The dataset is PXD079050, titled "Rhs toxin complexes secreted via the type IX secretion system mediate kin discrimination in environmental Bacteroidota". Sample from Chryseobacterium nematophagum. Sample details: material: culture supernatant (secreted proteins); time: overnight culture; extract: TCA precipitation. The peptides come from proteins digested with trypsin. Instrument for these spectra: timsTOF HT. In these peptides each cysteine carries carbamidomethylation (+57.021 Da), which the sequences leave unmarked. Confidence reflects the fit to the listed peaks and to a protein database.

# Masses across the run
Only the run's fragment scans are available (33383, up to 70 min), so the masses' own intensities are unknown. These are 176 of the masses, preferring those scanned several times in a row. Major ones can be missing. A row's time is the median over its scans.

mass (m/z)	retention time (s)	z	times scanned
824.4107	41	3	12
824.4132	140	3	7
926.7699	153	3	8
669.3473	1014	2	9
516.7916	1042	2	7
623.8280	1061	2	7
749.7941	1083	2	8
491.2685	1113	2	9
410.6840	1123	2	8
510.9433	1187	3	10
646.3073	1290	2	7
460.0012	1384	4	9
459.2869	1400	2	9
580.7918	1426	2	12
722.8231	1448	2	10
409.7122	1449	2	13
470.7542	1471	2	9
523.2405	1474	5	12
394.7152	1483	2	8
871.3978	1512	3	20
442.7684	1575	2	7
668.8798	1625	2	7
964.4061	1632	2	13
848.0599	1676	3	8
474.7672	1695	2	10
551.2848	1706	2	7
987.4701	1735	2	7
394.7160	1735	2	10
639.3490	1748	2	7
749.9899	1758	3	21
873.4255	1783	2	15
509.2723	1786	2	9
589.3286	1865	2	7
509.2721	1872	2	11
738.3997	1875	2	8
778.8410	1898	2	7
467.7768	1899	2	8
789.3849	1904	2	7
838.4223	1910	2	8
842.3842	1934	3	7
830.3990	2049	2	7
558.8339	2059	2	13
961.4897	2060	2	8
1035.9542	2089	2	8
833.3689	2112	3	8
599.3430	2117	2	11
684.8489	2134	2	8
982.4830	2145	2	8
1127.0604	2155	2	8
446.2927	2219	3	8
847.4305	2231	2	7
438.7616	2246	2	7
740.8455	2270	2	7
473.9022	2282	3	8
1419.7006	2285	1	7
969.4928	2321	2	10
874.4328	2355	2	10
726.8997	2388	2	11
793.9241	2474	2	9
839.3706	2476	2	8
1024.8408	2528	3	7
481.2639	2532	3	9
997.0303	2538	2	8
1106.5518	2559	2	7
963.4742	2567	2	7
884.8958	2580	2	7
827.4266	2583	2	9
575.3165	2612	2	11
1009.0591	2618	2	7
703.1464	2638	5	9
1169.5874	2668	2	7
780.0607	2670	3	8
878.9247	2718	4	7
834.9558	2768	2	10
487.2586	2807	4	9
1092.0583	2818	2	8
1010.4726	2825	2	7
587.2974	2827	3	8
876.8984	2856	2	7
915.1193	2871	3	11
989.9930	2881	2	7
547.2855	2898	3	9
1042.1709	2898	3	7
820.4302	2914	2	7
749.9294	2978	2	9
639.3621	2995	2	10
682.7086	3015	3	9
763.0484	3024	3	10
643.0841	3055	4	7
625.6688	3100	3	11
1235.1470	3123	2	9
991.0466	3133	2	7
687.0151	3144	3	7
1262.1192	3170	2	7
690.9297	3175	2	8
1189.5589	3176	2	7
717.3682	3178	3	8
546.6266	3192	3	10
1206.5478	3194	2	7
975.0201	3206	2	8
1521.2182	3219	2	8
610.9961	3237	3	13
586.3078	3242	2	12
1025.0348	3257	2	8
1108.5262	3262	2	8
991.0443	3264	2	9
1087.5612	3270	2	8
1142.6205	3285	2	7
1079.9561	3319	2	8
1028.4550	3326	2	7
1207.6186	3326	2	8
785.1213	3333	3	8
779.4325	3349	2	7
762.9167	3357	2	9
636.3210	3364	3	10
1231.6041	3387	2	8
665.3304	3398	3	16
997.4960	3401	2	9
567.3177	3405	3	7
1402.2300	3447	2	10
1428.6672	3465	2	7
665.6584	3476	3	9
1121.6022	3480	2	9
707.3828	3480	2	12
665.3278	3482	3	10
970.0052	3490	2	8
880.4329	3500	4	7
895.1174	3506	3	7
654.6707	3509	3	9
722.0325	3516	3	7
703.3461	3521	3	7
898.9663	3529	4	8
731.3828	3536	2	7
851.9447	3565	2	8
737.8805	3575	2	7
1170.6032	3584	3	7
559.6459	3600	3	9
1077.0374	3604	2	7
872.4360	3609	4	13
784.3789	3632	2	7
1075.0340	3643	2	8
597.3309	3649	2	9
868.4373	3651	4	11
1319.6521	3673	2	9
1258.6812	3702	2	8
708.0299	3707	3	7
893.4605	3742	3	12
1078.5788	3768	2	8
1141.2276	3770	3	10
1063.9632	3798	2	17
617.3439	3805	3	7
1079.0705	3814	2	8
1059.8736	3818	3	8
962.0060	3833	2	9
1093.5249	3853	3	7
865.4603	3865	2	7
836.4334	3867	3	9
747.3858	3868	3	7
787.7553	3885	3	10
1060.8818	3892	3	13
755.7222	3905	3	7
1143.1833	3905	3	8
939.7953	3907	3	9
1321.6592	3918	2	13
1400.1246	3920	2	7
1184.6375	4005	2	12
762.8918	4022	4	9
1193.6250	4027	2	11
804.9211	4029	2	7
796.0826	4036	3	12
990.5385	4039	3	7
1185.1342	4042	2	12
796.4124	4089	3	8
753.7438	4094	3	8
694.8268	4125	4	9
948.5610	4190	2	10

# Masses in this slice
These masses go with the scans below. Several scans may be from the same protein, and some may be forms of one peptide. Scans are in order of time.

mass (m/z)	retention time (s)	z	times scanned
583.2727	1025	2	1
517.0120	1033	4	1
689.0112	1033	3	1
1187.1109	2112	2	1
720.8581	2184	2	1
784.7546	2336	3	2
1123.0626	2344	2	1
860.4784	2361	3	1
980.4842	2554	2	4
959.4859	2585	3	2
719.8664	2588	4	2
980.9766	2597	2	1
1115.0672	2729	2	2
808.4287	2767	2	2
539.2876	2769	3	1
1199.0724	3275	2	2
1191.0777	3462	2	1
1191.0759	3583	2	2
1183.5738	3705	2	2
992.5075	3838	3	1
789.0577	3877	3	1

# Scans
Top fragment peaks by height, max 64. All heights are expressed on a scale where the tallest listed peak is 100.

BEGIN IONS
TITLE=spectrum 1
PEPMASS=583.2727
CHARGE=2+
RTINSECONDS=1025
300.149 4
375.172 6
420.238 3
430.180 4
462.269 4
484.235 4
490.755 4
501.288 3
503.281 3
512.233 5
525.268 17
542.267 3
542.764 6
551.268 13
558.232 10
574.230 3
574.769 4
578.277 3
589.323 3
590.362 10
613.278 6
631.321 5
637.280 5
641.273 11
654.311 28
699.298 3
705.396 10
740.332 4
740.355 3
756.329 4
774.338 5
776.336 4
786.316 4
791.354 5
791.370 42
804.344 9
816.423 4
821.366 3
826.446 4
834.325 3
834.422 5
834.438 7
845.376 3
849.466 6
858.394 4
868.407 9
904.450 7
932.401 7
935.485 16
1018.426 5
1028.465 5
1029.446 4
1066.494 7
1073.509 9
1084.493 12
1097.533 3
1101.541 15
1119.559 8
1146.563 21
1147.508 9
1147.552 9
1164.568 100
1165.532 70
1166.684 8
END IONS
Annotation: 375.172: b3, 484.235: a4, 512.233: b4, 525.268: y4, 551.268: p-CH4SO++, 558.232: internal-HEYQ, 613.278: a5, 637.280: y5-NH3, 641.273: b5, 654.311: y5, 774.338: y6-NH3, 786.316: b6-H2O, 791.370: y6, 804.344: b6, 904.450: y7, 932.401: b7, 1165.532: p
Best candidate: M[Oxidation]NLHEYQSK
Match confidence: confident, 99%
Could also be: -
Source protein: Succinate--CoA ligase [ADP-forming] subunit beta (sucC, A0A3M7L5H1)
Likely interfering peptide: ETTEDKLSSR (2+), giving 462.269: y4, 590.362: y5, 705.396: y6, 834.438: y7, 935.485: y8

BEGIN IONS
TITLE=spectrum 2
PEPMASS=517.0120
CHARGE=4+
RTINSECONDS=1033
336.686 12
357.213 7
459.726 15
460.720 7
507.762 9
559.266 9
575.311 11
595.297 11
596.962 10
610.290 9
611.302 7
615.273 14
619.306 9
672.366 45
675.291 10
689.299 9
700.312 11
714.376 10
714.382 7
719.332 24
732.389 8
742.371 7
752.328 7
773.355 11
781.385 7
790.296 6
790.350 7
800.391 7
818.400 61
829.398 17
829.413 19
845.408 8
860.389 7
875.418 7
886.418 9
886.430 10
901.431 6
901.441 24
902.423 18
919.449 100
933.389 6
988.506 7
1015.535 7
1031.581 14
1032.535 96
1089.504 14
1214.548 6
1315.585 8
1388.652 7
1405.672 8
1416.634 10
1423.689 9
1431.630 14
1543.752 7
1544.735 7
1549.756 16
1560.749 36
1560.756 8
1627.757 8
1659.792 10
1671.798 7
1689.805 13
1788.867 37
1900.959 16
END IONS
Annotation: 336.686: y6++, 357.213: y3-NH3, 575.311: y5, 596.962: y16+++, 672.366: y6, 845.408: y15++, 886.418: y16-NH3++, 901.431: b16-H2O++, 1405.672: y13-H2O, 1423.689: y13, 1543.752: y14-NH3, 1560.749: y14, 1671.798: y15-H2O, 1689.805: y15, 1788.867: y16
Best candidate: YIVEHEKGGENHPNSQVK
Match confidence: fairly confident, 90%
Could also be: -
Source protein: Gfo/Idh/MocA family oxidoreductase (D1632_08420, A0A3M7LC60)

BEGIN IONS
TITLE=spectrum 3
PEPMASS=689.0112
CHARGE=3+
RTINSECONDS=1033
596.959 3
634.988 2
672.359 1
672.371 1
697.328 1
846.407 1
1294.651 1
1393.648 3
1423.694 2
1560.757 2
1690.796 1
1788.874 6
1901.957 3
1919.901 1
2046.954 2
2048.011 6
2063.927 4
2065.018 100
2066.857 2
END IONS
Same neutral mass as scan 2, in a different charge state and at about the same time. Recurring here: that scan's y6, y13, y14, y16 and y16+++.
Annotation: 596.959: y16+++, 672.371: y6, 697.328: b12++, 846.407: b15++, 1294.651: y12, 1393.648: b12, 1423.694: y13, 1560.757: y14, 1788.874: y16, 1901.957: y17, 2065.018: p
Best candidate: YIVEHEKGGENHPNSQVK
Match confidence: fairly confident, 90%
Could also be: -
Source protein: Gfo/Idh/MocA family oxidoreductase (D1632_08420, A0A3M7LC60)

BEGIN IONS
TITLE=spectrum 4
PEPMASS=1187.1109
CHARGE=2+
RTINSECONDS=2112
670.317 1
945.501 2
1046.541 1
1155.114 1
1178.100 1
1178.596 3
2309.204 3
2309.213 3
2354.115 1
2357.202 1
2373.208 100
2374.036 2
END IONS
Annotation: 670.317: b6, 945.501: y9, 1046.541: y10, 1155.114: p-CH4SO++, 1178.100: p-H2O++, 1178.596: p-NH3++, 2373.208: p
Best candidate: ENAQNIIGM[Oxidation]QLVTPQTSAEGKK
Match confidence: tentative, 60%
Could also be: -
Source protein: Succinate--CoA ligase [ADP-forming] subunit beta (sucC, A0A3M7L5H1), if the peptide is right

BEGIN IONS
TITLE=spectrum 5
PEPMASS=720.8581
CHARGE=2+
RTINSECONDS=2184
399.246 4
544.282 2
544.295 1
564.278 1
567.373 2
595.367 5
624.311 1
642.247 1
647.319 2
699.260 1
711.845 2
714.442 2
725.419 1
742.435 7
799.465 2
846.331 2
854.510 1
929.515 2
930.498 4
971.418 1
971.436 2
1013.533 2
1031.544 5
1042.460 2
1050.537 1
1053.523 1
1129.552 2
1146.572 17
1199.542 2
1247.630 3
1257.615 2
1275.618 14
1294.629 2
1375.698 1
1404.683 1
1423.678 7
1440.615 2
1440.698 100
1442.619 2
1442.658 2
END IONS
Annotation: 399.246: b3, 567.373: a5, 595.367: b5, 642.247: y5, 699.260: y6, 711.845: p-H2O++, 714.442: a6, 742.435: b6, 799.465: b7, 846.331: y7, 930.498: b8, 1013.533: b9-H2O, 1031.544: b9, 1042.460: y9, 1129.552: b10-NH3, 1146.572: b10, 1257.615: b11-H2O, 1275.618: b11, 1440.698: p
Best candidate: NRKPVFGMTDEF
Match confidence: confident, 99%
Could also be: -
Source protein: Gfo/Idh/MocA family oxidoreductase (D1632_08420, A0A3M7LC60)

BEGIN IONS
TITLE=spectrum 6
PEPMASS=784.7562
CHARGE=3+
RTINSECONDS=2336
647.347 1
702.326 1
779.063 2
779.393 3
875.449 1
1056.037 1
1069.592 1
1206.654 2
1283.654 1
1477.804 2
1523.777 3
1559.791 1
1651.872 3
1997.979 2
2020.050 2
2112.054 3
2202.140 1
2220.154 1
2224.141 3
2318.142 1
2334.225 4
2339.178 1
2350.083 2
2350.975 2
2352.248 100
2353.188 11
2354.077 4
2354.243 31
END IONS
Annotation: 647.347: b12++, 875.449: y8, 1056.037: y20++, 1069.592: b10, 1206.654: b11, 1283.654: y12, 1477.804: b14, 1997.979: y19, 2224.141: y21, 2352.248: p
Best candidate: KIIDESGLNVHSAITLEEAANK
Match confidence: fairly confident, 90%
Could also be: -
Source protein: Succinate--CoA ligase [ADP-forming] subunit beta (sucC, A0A3M7L5H1)

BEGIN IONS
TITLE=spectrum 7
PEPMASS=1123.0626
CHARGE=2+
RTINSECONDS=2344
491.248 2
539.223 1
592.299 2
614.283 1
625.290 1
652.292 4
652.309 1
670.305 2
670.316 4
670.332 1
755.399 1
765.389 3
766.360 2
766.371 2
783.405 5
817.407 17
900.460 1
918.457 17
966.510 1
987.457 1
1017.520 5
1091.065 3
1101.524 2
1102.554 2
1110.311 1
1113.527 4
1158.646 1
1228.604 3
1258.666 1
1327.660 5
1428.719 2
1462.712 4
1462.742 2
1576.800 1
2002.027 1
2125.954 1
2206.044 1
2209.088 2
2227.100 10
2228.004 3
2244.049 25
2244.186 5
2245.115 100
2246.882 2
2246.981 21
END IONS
Annotation: 491.248: y5, 539.223: b5-H2O, 592.299: y6, 614.283: internal-PQTSAE, 652.309: b6-H2O, 670.316: b6, 765.389: b7-H2O, 766.371: b7-NH3, 783.405: b7, 817.407: y8, 918.457: y9, 987.457: b9, 1017.520: y10, 1091.065: p-CH4SO++, 1228.604: b11, 1258.666: y12, 1327.660: b12, 1428.719: b13, 1462.712: y14, 2002.027: y19, 2245.115: p
Best candidate: ENAQNIIGM[Oxidation]QLVTPQTSAEGK
Match confidence: fairly confident, 90%
Could also be: -
Source protein: Succinate--CoA ligase [ADP-forming] subunit beta (sucC, A0A3M7L5H1)

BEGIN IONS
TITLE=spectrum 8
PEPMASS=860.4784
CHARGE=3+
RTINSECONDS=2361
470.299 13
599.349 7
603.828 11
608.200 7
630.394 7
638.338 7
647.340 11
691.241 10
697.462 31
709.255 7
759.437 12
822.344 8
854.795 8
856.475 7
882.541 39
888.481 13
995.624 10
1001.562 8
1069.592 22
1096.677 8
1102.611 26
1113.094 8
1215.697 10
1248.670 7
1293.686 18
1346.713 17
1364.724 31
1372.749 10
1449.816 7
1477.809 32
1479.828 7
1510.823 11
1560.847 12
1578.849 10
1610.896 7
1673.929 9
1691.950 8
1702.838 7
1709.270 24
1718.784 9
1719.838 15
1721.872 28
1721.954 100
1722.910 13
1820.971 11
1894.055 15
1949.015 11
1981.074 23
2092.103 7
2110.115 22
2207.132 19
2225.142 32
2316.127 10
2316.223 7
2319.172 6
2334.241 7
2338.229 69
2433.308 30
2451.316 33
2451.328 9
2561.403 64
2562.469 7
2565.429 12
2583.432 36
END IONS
Against scan 6, this peptide measures about 227.17 Da heavier. Shared peaks include scan 6's b10, b12++ and b14. Moved by the same mass: scan 6's y8 to 1102.611 (y10 here), y12 to 1510.823 (y14 here), y19 to 2225.142 (y21 here), y21 to 2451.316 (y23 here).
Annotation: 470.299: b4, 599.349: b5, 603.828: b11++, 630.394: y6, 638.338: b12-H2O++, 647.340: b12++, 759.437: y7, 854.795: p-NH3+++, 856.475: b8, 888.481: y8, 1001.562: y9, 1069.592: b10, 1102.611: y10, 1215.697: y11, 1293.686: b12, 1346.713: b13-H2O, 1364.724: b13, 1449.816: a14, 1477.809: b14, 1510.823: y14, 1560.847: b15-H2O, 1578.849: b15, 1673.929: b16-H2O, 1691.950: b16, 1820.971: b17, 1894.055: y18, 1981.074: y19, 2092.103: b20, 2110.115: y20, 2207.132: y21-H2O, 2225.142: y21, 2316.223: b22-H2O, 2334.241: b22, 2338.229: y22, 2433.308: b23, 2451.316: y23
Best candidate: KIIDESGLNVHSAITLEEAANKVK
Match confidence: confident, 99%
Could also be: -
Source protein: Succinate--CoA ligase [ADP-forming] subunit beta (sucC, A0A3M7L5H1)
Likely interfering peptide: EGYEM[Oxidation]TIGQPQVILK (2+), giving 697.462: y6, 882.541: y8, 995.624: y9, 1096.677: y10, 1372.749: y12

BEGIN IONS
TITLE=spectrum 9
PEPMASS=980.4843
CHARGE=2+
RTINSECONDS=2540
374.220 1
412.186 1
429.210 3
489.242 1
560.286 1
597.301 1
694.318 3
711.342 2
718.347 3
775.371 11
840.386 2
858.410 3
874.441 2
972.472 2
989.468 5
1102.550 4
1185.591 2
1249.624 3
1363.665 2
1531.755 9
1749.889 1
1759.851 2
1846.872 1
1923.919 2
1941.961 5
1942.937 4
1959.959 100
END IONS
Annotation: 374.220: y3, 412.186: b5-NH3, 429.210: b5, 489.242: y4, 560.286: y5, 597.301: b7, 694.318: b8-NH3, 711.342: b8, 718.347: y7, 775.371: y8, 858.410: b9, 874.441: y9, 989.468: y10, 1102.550: y11, 1185.591: b12, 1249.624: y12, 1363.665: y13, 1531.755: y15, 1759.851: y18, 1846.872: y19, 1959.959: p
Best candidate: LSGGNPANFLDVGGTADAQR
Match confidence: confident, 99%
Could also be: -
Source protein: Succinate--CoA ligase [ADP-forming] subunit beta (sucC, A0A3M7L5H1)

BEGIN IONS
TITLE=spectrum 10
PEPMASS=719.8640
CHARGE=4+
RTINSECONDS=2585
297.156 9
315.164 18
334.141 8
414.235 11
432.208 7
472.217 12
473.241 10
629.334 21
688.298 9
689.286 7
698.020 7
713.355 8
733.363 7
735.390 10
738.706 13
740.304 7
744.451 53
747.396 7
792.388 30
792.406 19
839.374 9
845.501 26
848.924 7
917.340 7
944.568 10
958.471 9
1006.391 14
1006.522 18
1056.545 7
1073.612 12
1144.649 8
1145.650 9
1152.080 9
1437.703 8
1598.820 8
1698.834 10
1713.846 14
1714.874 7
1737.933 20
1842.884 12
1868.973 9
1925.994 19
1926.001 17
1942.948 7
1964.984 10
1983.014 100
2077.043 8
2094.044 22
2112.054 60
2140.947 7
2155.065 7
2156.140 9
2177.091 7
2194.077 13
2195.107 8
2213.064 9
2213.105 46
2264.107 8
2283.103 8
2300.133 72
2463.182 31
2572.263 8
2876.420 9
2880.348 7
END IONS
Annotation: 297.156: b3-H2O, 315.164: b3, 414.235: b4, 744.451: y6, 845.501: y7, 944.568: y8, 1073.612: y9, 1144.649: y10, 1145.650: y10 isotope, 1737.933: y15, 1868.973: y16, 1925.994: y17, 1983.014: y18, 2094.044: y19-H2O, 2112.054: y19, 2195.107: y20-H2O, 2213.105: y20, 2283.103: y21-NH3, 2300.133: y21, 2463.182: y22, 2876.420: p
Best candidate: NTVVYSTEGGMDIEHVAEVTPHLIHK
Match confidence: confident, 99%
Could also be: -
Source protein: Succinate--CoA ligase [ADP-forming] subunit beta (sucC, A0A3M7L5H1)

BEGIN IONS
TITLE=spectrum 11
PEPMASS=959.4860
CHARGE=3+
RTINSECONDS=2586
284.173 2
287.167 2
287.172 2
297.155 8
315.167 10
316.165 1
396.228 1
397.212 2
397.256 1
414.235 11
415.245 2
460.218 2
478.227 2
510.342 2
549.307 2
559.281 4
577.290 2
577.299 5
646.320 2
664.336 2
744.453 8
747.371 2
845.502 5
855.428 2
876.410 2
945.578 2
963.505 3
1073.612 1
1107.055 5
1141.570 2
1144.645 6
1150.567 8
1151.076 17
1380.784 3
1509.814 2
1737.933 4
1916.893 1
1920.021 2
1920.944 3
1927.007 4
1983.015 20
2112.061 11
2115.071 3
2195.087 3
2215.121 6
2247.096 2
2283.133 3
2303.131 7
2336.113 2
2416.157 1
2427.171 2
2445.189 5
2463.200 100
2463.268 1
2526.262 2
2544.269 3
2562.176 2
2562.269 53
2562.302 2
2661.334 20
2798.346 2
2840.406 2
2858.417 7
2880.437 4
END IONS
The same neutral mass as scan 10, in a different charge state and at about the same time. Shared peaks include scan 10's y6, y7, y9, y10, y15, y18, y19 and y22.
Annotation: 284.173: y2, 287.172: a3, 297.155: b3-H2O, 315.167: b3, 396.228: b4-H2O, 397.212: b4-NH3, 397.256: y3, 414.235: b4, 510.342: y4, 549.307: a5, 577.299: b5, 646.320: b6-H2O, 664.336: b6, 744.453: y6, 747.371: b7-H2O, 845.502: y7, 876.410: b8-H2O, 963.505: y17++, 1073.612: y9, 1107.055: y20++, 1141.570: y21-H2O++, 1144.645: y10, 1150.567: y21++, 1151.076: y21++ isotope, 1380.784: y12, 1509.814: y13, 1737.933: y15, 1983.015: y18, 2112.061: y19, 2195.087: y20-H2O, 2445.189: y22-H2O, 2463.200: y22, 2544.269: y23-H2O, 2562.269: y23, 2661.334: y24
Best candidate: NTVVYSTEGGMDIEHVAEVTPHLIHK
Match confidence: confident, 99%
Could also be: -
Source protein: Succinate--CoA ligase [ADP-forming] subunit beta (sucC, A0A3M7L5H1)

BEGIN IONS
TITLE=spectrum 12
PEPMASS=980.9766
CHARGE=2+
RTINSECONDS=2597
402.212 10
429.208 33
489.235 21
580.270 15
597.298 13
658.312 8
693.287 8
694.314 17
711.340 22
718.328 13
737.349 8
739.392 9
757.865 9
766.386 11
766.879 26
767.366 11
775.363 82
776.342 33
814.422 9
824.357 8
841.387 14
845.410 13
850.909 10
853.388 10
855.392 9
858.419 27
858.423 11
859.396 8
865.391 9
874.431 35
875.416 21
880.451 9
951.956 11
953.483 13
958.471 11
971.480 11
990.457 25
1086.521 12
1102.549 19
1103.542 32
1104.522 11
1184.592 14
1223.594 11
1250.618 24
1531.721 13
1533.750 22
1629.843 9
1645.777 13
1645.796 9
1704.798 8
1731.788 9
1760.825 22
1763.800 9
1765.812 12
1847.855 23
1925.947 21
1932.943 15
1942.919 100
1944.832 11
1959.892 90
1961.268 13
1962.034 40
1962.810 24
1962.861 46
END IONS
Annotation: 429.208: b5, 580.270: b7-NH3, 597.298: b7, 694.314: b8-NH3, 711.340: b8, 757.865: y15-H2O++, 766.879: y15++, 776.342: y8, 841.387: b9-NH3, 858.419: b9, 875.416: y9, 953.483: b10-H2O, 971.480: b10, 990.457: y10, 1086.521: b11, 1103.542: y11, 1250.618: y12, 1760.825: y18, 1847.855: y19
Best candidate: LSGGNPANFLDVGGTADAQ[Deamidated]R
Match confidence: tentative, 40%
Could also be: -
Source protein: Succinate--CoA ligase [ADP-forming] subunit beta (sucC, A0A3M7L5H1), if the peptide is right

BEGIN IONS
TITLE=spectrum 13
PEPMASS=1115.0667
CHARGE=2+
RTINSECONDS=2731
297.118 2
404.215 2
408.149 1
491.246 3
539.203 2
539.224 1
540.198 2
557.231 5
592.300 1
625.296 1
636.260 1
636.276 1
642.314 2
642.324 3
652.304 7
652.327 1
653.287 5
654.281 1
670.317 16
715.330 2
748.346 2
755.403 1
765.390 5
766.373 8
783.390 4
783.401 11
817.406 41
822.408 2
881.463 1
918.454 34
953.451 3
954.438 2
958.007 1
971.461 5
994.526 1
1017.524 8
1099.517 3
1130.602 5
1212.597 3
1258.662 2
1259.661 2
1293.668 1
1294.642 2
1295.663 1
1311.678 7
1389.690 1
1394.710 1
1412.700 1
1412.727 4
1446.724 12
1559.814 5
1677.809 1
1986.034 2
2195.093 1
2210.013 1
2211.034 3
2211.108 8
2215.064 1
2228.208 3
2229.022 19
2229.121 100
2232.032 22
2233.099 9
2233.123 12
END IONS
Compared with scan 7, this peptide measures about 15.99 Da lighter. Recurring here: scan 7's b6, b7, y5, y6, y8, y9, y10 and y12. Moved by the same mass: that scan's b9 to 971.461, b11 to 1212.597, b12 to 1311.678, b13 to 1412.727, y14 to 1446.724.
Annotation: 297.118: b3-H2O, 404.215: y4, 491.246: y5, 539.224: b5-H2O, 540.198: b5-NH3, 557.231: b5, 592.300: y6, 642.324: a6, 652.304: b6-H2O, 653.287: b6-NH3, 670.317: b6, 755.403: a7, 765.390: b7-H2O, 766.373: b7-NH3, 783.401: b7, 817.406: y8, 822.408: b8-H2O, 918.454: y9, 953.451: b9-H2O, 954.438: b9-NH3, 958.007: y18++, 971.461: b9, 1017.524: y10, 1099.517: b10, 1130.602: y11, 1212.597: b11, 1258.662: y12, 1259.661: y12 isotope, 1293.668: b12-H2O, 1294.642: b12-NH3, 1311.678: b12, 1389.690: y13, 1394.710: b13-H2O, 1412.727: b13, 1446.724: y14, 1559.814: y15, 1986.034: y19, 2229.121: p
Best candidate: ENAQNIIGMQLVTPQTSAEGK
Match confidence: confident, 99%
Could also be: -
Source protein: Succinate--CoA ligase [ADP-forming] subunit beta (sucC, A0A3M7L5H1)

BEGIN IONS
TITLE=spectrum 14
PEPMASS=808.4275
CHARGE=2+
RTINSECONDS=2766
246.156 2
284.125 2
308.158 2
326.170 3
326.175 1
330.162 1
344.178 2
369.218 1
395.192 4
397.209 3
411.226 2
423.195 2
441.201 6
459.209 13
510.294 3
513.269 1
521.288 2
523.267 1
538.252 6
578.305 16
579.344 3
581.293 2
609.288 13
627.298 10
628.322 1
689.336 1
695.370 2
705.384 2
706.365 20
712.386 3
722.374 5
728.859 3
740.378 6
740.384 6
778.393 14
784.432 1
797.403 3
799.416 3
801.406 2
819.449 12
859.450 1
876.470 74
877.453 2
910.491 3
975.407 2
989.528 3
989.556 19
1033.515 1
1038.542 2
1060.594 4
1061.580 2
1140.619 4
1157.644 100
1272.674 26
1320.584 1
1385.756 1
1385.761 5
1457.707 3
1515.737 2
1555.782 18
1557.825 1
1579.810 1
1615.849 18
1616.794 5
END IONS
Annotation: 246.156: y2, 284.125: internal-DPA, 326.170: b3-H2O, 344.178: b3, 397.209: internal-IDPA, 441.201: b4-H2O, 459.209: b4, 521.288: y4, 538.252: b5-H2O, 578.305: y5, 609.288: b6-H2O, 627.298: b6, 628.322: y12-NH3++, 689.336: y6-NH3, 706.365: y6, 712.386: a7, 722.374: b7-H2O, 740.384: b7, 797.403: b8, 799.416: p-H2O++, 819.449: y7, 859.450: y8-NH3, 876.470: y8, 910.491: b9, 989.556: y9, 1038.542: b10, 1060.594: y10, 1140.619: y11-NH3, 1157.644: y11, 1272.674: y12, 1385.756: y13, 1615.849: p
Best candidate: ETIDPALGLQGFQAR
Match confidence: confident, 99%
Could also be: -
Source protein: Succinate--CoA ligase [ADP-forming] subunit beta (sucC, A0A3M7L5H1)

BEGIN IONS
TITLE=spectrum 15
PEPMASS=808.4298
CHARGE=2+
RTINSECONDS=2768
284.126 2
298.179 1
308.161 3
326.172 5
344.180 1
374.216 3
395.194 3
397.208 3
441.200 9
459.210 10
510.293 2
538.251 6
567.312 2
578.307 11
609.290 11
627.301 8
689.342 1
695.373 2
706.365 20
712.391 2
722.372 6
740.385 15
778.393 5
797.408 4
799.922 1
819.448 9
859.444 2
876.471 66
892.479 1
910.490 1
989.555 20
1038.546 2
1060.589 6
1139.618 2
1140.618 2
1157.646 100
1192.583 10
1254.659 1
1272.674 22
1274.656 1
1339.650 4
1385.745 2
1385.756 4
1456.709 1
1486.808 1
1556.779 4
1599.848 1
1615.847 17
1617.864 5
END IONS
Same precursor as scan 14 and at about the same time. Shared peaks include that scan's y6, y7, y8, y9, y10, y11, y12 and y13.
Annotation: 284.126: internal-DPA, 326.172: b3-H2O, 344.180: b3, 374.216: y3, 397.208: internal-IDPA, 441.200: b4-H2O, 459.210: b4, 538.251: b5-H2O, 578.307: y5, 609.290: b6-H2O, 627.301: b6, 689.342: y6-NH3, 706.365: y6, 712.391: a7, 722.372: b7-H2O, 740.385: b7, 797.408: b8, 799.922: p-NH3++, 819.448: y7, 859.444: y8-NH3, 876.471: y8, 892.479: b9-H2O, 910.490: b9, 989.555: y9, 1038.546: b10, 1060.589: y10, 1140.618: y11-NH3, 1157.646: y11, 1254.659: y12-H2O, 1272.674: y12, 1385.756: y13, 1486.808: y14, 1615.847: p
Best candidate: ETIDPALGLQGFQAR
Match confidence: confident, 99%
Could also be: -
Source protein: Succinate--CoA ligase [ADP-forming] subunit beta (sucC, A0A3M7L5H1)

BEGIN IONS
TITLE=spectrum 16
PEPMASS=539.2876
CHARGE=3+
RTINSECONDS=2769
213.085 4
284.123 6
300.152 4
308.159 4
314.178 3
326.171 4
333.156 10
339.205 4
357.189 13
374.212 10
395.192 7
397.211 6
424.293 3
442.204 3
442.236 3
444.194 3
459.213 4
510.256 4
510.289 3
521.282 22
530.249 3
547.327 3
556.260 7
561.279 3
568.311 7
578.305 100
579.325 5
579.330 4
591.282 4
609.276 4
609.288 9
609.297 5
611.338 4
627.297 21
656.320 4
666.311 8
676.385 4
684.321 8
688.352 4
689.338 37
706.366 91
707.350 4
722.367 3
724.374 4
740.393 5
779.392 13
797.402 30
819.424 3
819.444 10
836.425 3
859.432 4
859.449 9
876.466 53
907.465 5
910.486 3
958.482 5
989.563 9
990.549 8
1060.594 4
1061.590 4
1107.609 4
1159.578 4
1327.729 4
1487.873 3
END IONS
The same neutral mass as scan 14, in a different charge state and at about the same time. Shared peaks include scan 14's b9, y4, y5, y6, y7, y8, y9 and y10.
Annotation: 213.085: b2-H2O, 284.123: internal-DPA, 326.171: b3-H2O, 333.156: internal-QGF, 339.205: internal-PALG, 357.189: y3-NH3, 374.212: y3, 459.213: b4, 521.282: y4, 556.260: b5, 561.279: y5-NH3, 578.305: y5, 579.325: y11++, 609.288: b6-H2O, 627.297: b6, 689.338: y6-NH3, 706.366: y6, 722.367: b7-H2O, 740.393: b7, 779.392: b8-H2O, 797.402: b8, 819.444: y7, 859.449: y8-NH3, 876.466: y8, 910.486: b9, 989.563: y9, 1060.594: y10, 1061.590: y10 isotope
Best candidate: ETIDPALGLQGFQAR
Match confidence: confident, 99%
Could also be: -
Source protein: Succinate--CoA ligase [ADP-forming] subunit beta (sucC, A0A3M7L5H1)

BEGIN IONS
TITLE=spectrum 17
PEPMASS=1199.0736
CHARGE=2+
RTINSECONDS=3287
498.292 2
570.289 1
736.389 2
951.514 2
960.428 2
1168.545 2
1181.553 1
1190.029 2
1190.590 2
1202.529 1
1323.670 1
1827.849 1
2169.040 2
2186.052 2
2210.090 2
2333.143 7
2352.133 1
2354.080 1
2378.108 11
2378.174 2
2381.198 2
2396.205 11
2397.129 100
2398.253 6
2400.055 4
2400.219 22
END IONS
Annotation: 570.289: b6, 736.389: y6, 960.428: b9, 1202.529: b12, 1323.670: y13, 1827.849: y17, 2397.129: p
Best candidate: LDGNVACMVNGAGLAM[Oxidation]ATM[Oxidation]DIIK
Match confidence: fairly confident, 90%
Could also be: -
Source protein: Succinate--CoA ligase [ADP-forming] subunit beta (sucC, A0A3M7L5H1)

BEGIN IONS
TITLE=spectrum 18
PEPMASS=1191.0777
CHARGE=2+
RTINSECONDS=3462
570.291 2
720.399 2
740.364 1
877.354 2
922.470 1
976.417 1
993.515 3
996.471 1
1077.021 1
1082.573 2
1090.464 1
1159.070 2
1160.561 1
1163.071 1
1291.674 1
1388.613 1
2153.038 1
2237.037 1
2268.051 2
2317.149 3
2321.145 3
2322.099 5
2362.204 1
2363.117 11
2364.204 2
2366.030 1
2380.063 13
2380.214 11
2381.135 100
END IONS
Annotation: 570.291: b6, 720.399: y6, 877.354: b8, 922.470: y8, 976.417: b9, 993.515: y9, 1077.021: y21++, 1090.464: b10, 1159.070: p-CH4SO++, 1291.674: y13, 1388.613: b14, 2153.038: y21, 2268.051: y22, 2381.135: p
Best candidate: LDGNVACM[Oxidation]VNGAGLAMATMDIIK
Match confidence: fairly confident, 90%
Could also be: -
Source protein: Succinate--CoA ligase [ADP-forming] subunit beta (sucC, A0A3M7L5H1)

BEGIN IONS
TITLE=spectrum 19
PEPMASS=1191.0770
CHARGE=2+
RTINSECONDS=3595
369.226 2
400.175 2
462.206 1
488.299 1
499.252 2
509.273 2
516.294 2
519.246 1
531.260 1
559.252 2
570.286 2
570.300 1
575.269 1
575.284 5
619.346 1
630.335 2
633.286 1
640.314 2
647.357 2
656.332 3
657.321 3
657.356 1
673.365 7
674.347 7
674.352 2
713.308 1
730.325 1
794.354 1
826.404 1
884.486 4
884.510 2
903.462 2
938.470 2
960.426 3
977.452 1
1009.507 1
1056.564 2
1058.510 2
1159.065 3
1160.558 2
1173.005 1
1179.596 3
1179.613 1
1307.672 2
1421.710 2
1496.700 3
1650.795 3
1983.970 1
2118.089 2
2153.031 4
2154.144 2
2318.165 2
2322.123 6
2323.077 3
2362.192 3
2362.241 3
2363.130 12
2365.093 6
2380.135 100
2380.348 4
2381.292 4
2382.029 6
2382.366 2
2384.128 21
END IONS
Relative to scan 17, the neutral mass is about 15.99 Da lighter. The peaks in common include scan 17's b6 and b9. Shifted by that mass: scan 17's y13 to 1307.672.
Annotation: 400.175: b4, 488.299: y4, 499.252: b5, 570.286: b6, 619.346: y5, 730.325: b7, 826.404: y16++, 938.470: y8, 960.426: b9, 1009.507: y9, 1159.065: p-CH4SO++, 1179.613: y11, 1307.672: y13, 1421.710: y14, 2153.031: y21
Best candidate: LDGNVACMVNGAGLAM[Oxidation]ATMDIIK
Match confidence: fairly confident, 85%
Could also be: LDGNVACMVNGAGLAMATM[Oxidation]DIIK, doubtful, 5%
Source protein: Succinate--CoA ligase [ADP-forming] subunit beta (sucC, A0A3M7L5H1)

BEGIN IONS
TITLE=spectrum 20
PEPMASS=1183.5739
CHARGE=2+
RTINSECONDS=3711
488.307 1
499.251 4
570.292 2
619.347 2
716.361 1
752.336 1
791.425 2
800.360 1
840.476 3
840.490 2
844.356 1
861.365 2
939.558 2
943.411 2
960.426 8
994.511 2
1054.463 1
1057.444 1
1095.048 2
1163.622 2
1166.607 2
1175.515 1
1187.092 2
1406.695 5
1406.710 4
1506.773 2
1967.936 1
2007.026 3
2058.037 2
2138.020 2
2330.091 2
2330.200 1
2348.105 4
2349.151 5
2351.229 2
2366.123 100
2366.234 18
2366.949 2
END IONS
Compared with scan 19, this peptide measures about 15.01 Da lighter. Shared peaks include scan 19's b5, b6, b9, y4 and y5. Shifted by that mass: that scan's y14 to 1406.695, y21 to 2138.020.
Annotation: 488.307: y4, 499.251: b5, 570.292: b6, 619.347: y5, 791.425: y7, 861.365: b8, 943.411: b9-NH3, 960.426: b9, 1057.444: b10-H2O, 1163.622: y11, 1406.695: y14, 2138.020: y21, 2366.123: p
Best candidate: LDGNVACMVN[Deamidated]GAGLAMATMDIIK
Match confidence: fairly confident, 85%
Could also be: -
Source protein: Succinate--CoA ligase [ADP-forming] subunit beta (sucC, A0A3M7L5H1)

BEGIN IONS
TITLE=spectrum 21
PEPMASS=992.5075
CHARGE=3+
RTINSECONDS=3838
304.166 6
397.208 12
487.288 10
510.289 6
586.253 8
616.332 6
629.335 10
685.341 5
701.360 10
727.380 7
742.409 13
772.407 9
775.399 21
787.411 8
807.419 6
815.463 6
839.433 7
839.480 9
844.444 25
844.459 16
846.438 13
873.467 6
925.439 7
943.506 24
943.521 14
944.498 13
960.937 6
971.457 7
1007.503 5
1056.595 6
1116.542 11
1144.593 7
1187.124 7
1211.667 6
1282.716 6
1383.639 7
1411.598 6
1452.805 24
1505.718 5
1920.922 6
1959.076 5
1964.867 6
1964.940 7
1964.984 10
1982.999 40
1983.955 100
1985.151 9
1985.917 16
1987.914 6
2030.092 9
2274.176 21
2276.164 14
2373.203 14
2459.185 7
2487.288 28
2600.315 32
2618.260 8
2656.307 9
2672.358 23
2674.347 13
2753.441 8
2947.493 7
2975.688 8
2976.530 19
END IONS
Annotation: 304.166: b3, 586.253: b6-NH3, 685.341: b7-NH3, 844.459: y8, 1007.503: b20-NH3++, 1116.542: b11, 1187.124: y23++, 1959.076: y19, 2030.092: y20, 2274.176: y22, 2373.203: y23, 2487.288: y24, 2672.358: y26, 2753.441: y27-H2O
Best candidate: GFVANNVDEAVAAAEKLTTETGAQGWVVK
Match confidence: fairly confident, 90%
Could also be: -
Source protein: Succinate--CoA ligase [ADP-forming] subunit beta (sucC, A0A3M7L5H1)

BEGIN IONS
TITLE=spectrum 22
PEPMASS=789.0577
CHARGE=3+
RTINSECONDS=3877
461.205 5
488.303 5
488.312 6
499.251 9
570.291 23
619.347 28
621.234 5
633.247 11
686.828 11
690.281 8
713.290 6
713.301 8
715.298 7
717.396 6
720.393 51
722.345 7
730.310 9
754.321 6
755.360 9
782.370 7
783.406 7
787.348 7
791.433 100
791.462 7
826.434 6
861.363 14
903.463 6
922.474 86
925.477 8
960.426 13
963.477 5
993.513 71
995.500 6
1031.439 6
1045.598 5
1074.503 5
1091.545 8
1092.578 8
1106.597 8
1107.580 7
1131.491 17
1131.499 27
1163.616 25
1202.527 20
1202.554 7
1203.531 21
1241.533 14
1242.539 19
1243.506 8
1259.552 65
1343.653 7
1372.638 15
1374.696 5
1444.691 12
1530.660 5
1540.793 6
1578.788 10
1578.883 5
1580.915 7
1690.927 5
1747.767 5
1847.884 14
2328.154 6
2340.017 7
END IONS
Compared with scan 20, the neutral mass is about 0.98 Da lighter. The peaks in common include scan 20's b5, b6, b8, b9, y4, y5, y7 and y11.
Annotation: 461.205: internal-TMDI, 488.312: y4, 499.251: b5, 570.291: b6, 619.347: y5, 713.290: b7-NH3, 720.393: y6, 730.310: b7, 791.433: y7, 861.363: b8, 922.474: y8, 960.426: b9, 993.513: y9, 1106.597: y10, 1131.491: b11, 1163.616: y11, 1202.527: b12, 1203.531: b12 isotope, 1241.533: b13-H2O, 1242.539: b13-NH3, 1259.552: b13, 1372.638: b14
Best candidate: LDGNVACMVNGAGLAMATMDIIK
Match confidence: confident, 99%
Could also be: -
Source protein: Succinate--CoA ligase [ADP-forming] subunit beta (sucC, A0A3M7L5H1)

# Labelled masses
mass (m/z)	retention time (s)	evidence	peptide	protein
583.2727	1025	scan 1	M[Oxidation]NLHEYQSK	sucC
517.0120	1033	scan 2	YIVEHEKGGENHPNSQVK	Gfo/Idh/MocA family oxidoreductase (A0A3M7LC60)
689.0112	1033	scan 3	YIVEHEKGGENHPNSQVK	Gfo/Idh/MocA family oxidoreductase (A0A3M7LC60)
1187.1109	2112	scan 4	ENAQNIIGM[Oxidation]QLVTPQTSAEGKK (uncertain)	sucC, if the peptide is right
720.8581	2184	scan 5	NRKPVFGMTDEF	Gfo/Idh/MocA family oxidoreductase (A0A3M7LC60)
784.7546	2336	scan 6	KIIDESGLNVHSAITLEEAANK	sucC
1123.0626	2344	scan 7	ENAQNIIGM[Oxidation]QLVTPQTSAEGK	sucC
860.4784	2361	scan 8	KIIDESGLNVHSAITLEEAANKVK	sucC
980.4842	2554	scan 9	LSGGNPANFLDVGGTADAQR	sucC
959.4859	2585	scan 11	NTVVYSTEGGMDIEHVAEVTPHLIHK	sucC
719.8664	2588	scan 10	NTVVYSTEGGMDIEHVAEVTPHLIHK	sucC
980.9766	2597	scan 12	LSGGNPANFLDVGGTADAQ[Deamidated]R (only a guess)	sucC, if the peptide is right
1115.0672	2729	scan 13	ENAQNIIGMQLVTPQTSAEGK	sucC
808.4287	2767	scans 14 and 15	ETIDPALGLQGFQAR	sucC
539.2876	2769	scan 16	ETIDPALGLQGFQAR	sucC
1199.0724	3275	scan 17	LDGNVACMVNGAGLAM[Oxidation]ATM[Oxidation]DIIK	sucC
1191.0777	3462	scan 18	LDGNVACM[Oxidation]VNGAGLAMATMDIIK	sucC
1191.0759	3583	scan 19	LDGNVACMVNGAGLAM[Oxidation]ATMDIIK (site uncertain)	sucC
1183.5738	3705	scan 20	LDGNVACMVN[Deamidated]GAGLAMATMDIIK	sucC
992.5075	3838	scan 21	GFVANNVDEAVAAAEKLTTETGAQGWVVK	sucC
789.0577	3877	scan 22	LDGNVACMVNGAGLAMATMDIIK	sucC

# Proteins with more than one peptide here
- Scans 1, 6, 7, 8, 9, 10, 11, 13, 14, 15, 16, 17, 18, 19, 20, 21 and 22: 9 peptides of Succinate--CoA ligase [ADP-forming] subunit beta (sucC, A0A3M7L5H1). These scans cover residues 1-9, 22-50, 75-95, 130-170, 264-306 and 369-392 of its 396 residues. Scans 4 and 12 may belong here too.
- Scans 2, 3 and 5: 2 peptides of Gfo/Idh/MocA family oxidoreductase (D1632_08420, A0A3M7LC60). These scans cover residues 277-294 and 451-462 of its 462 residues.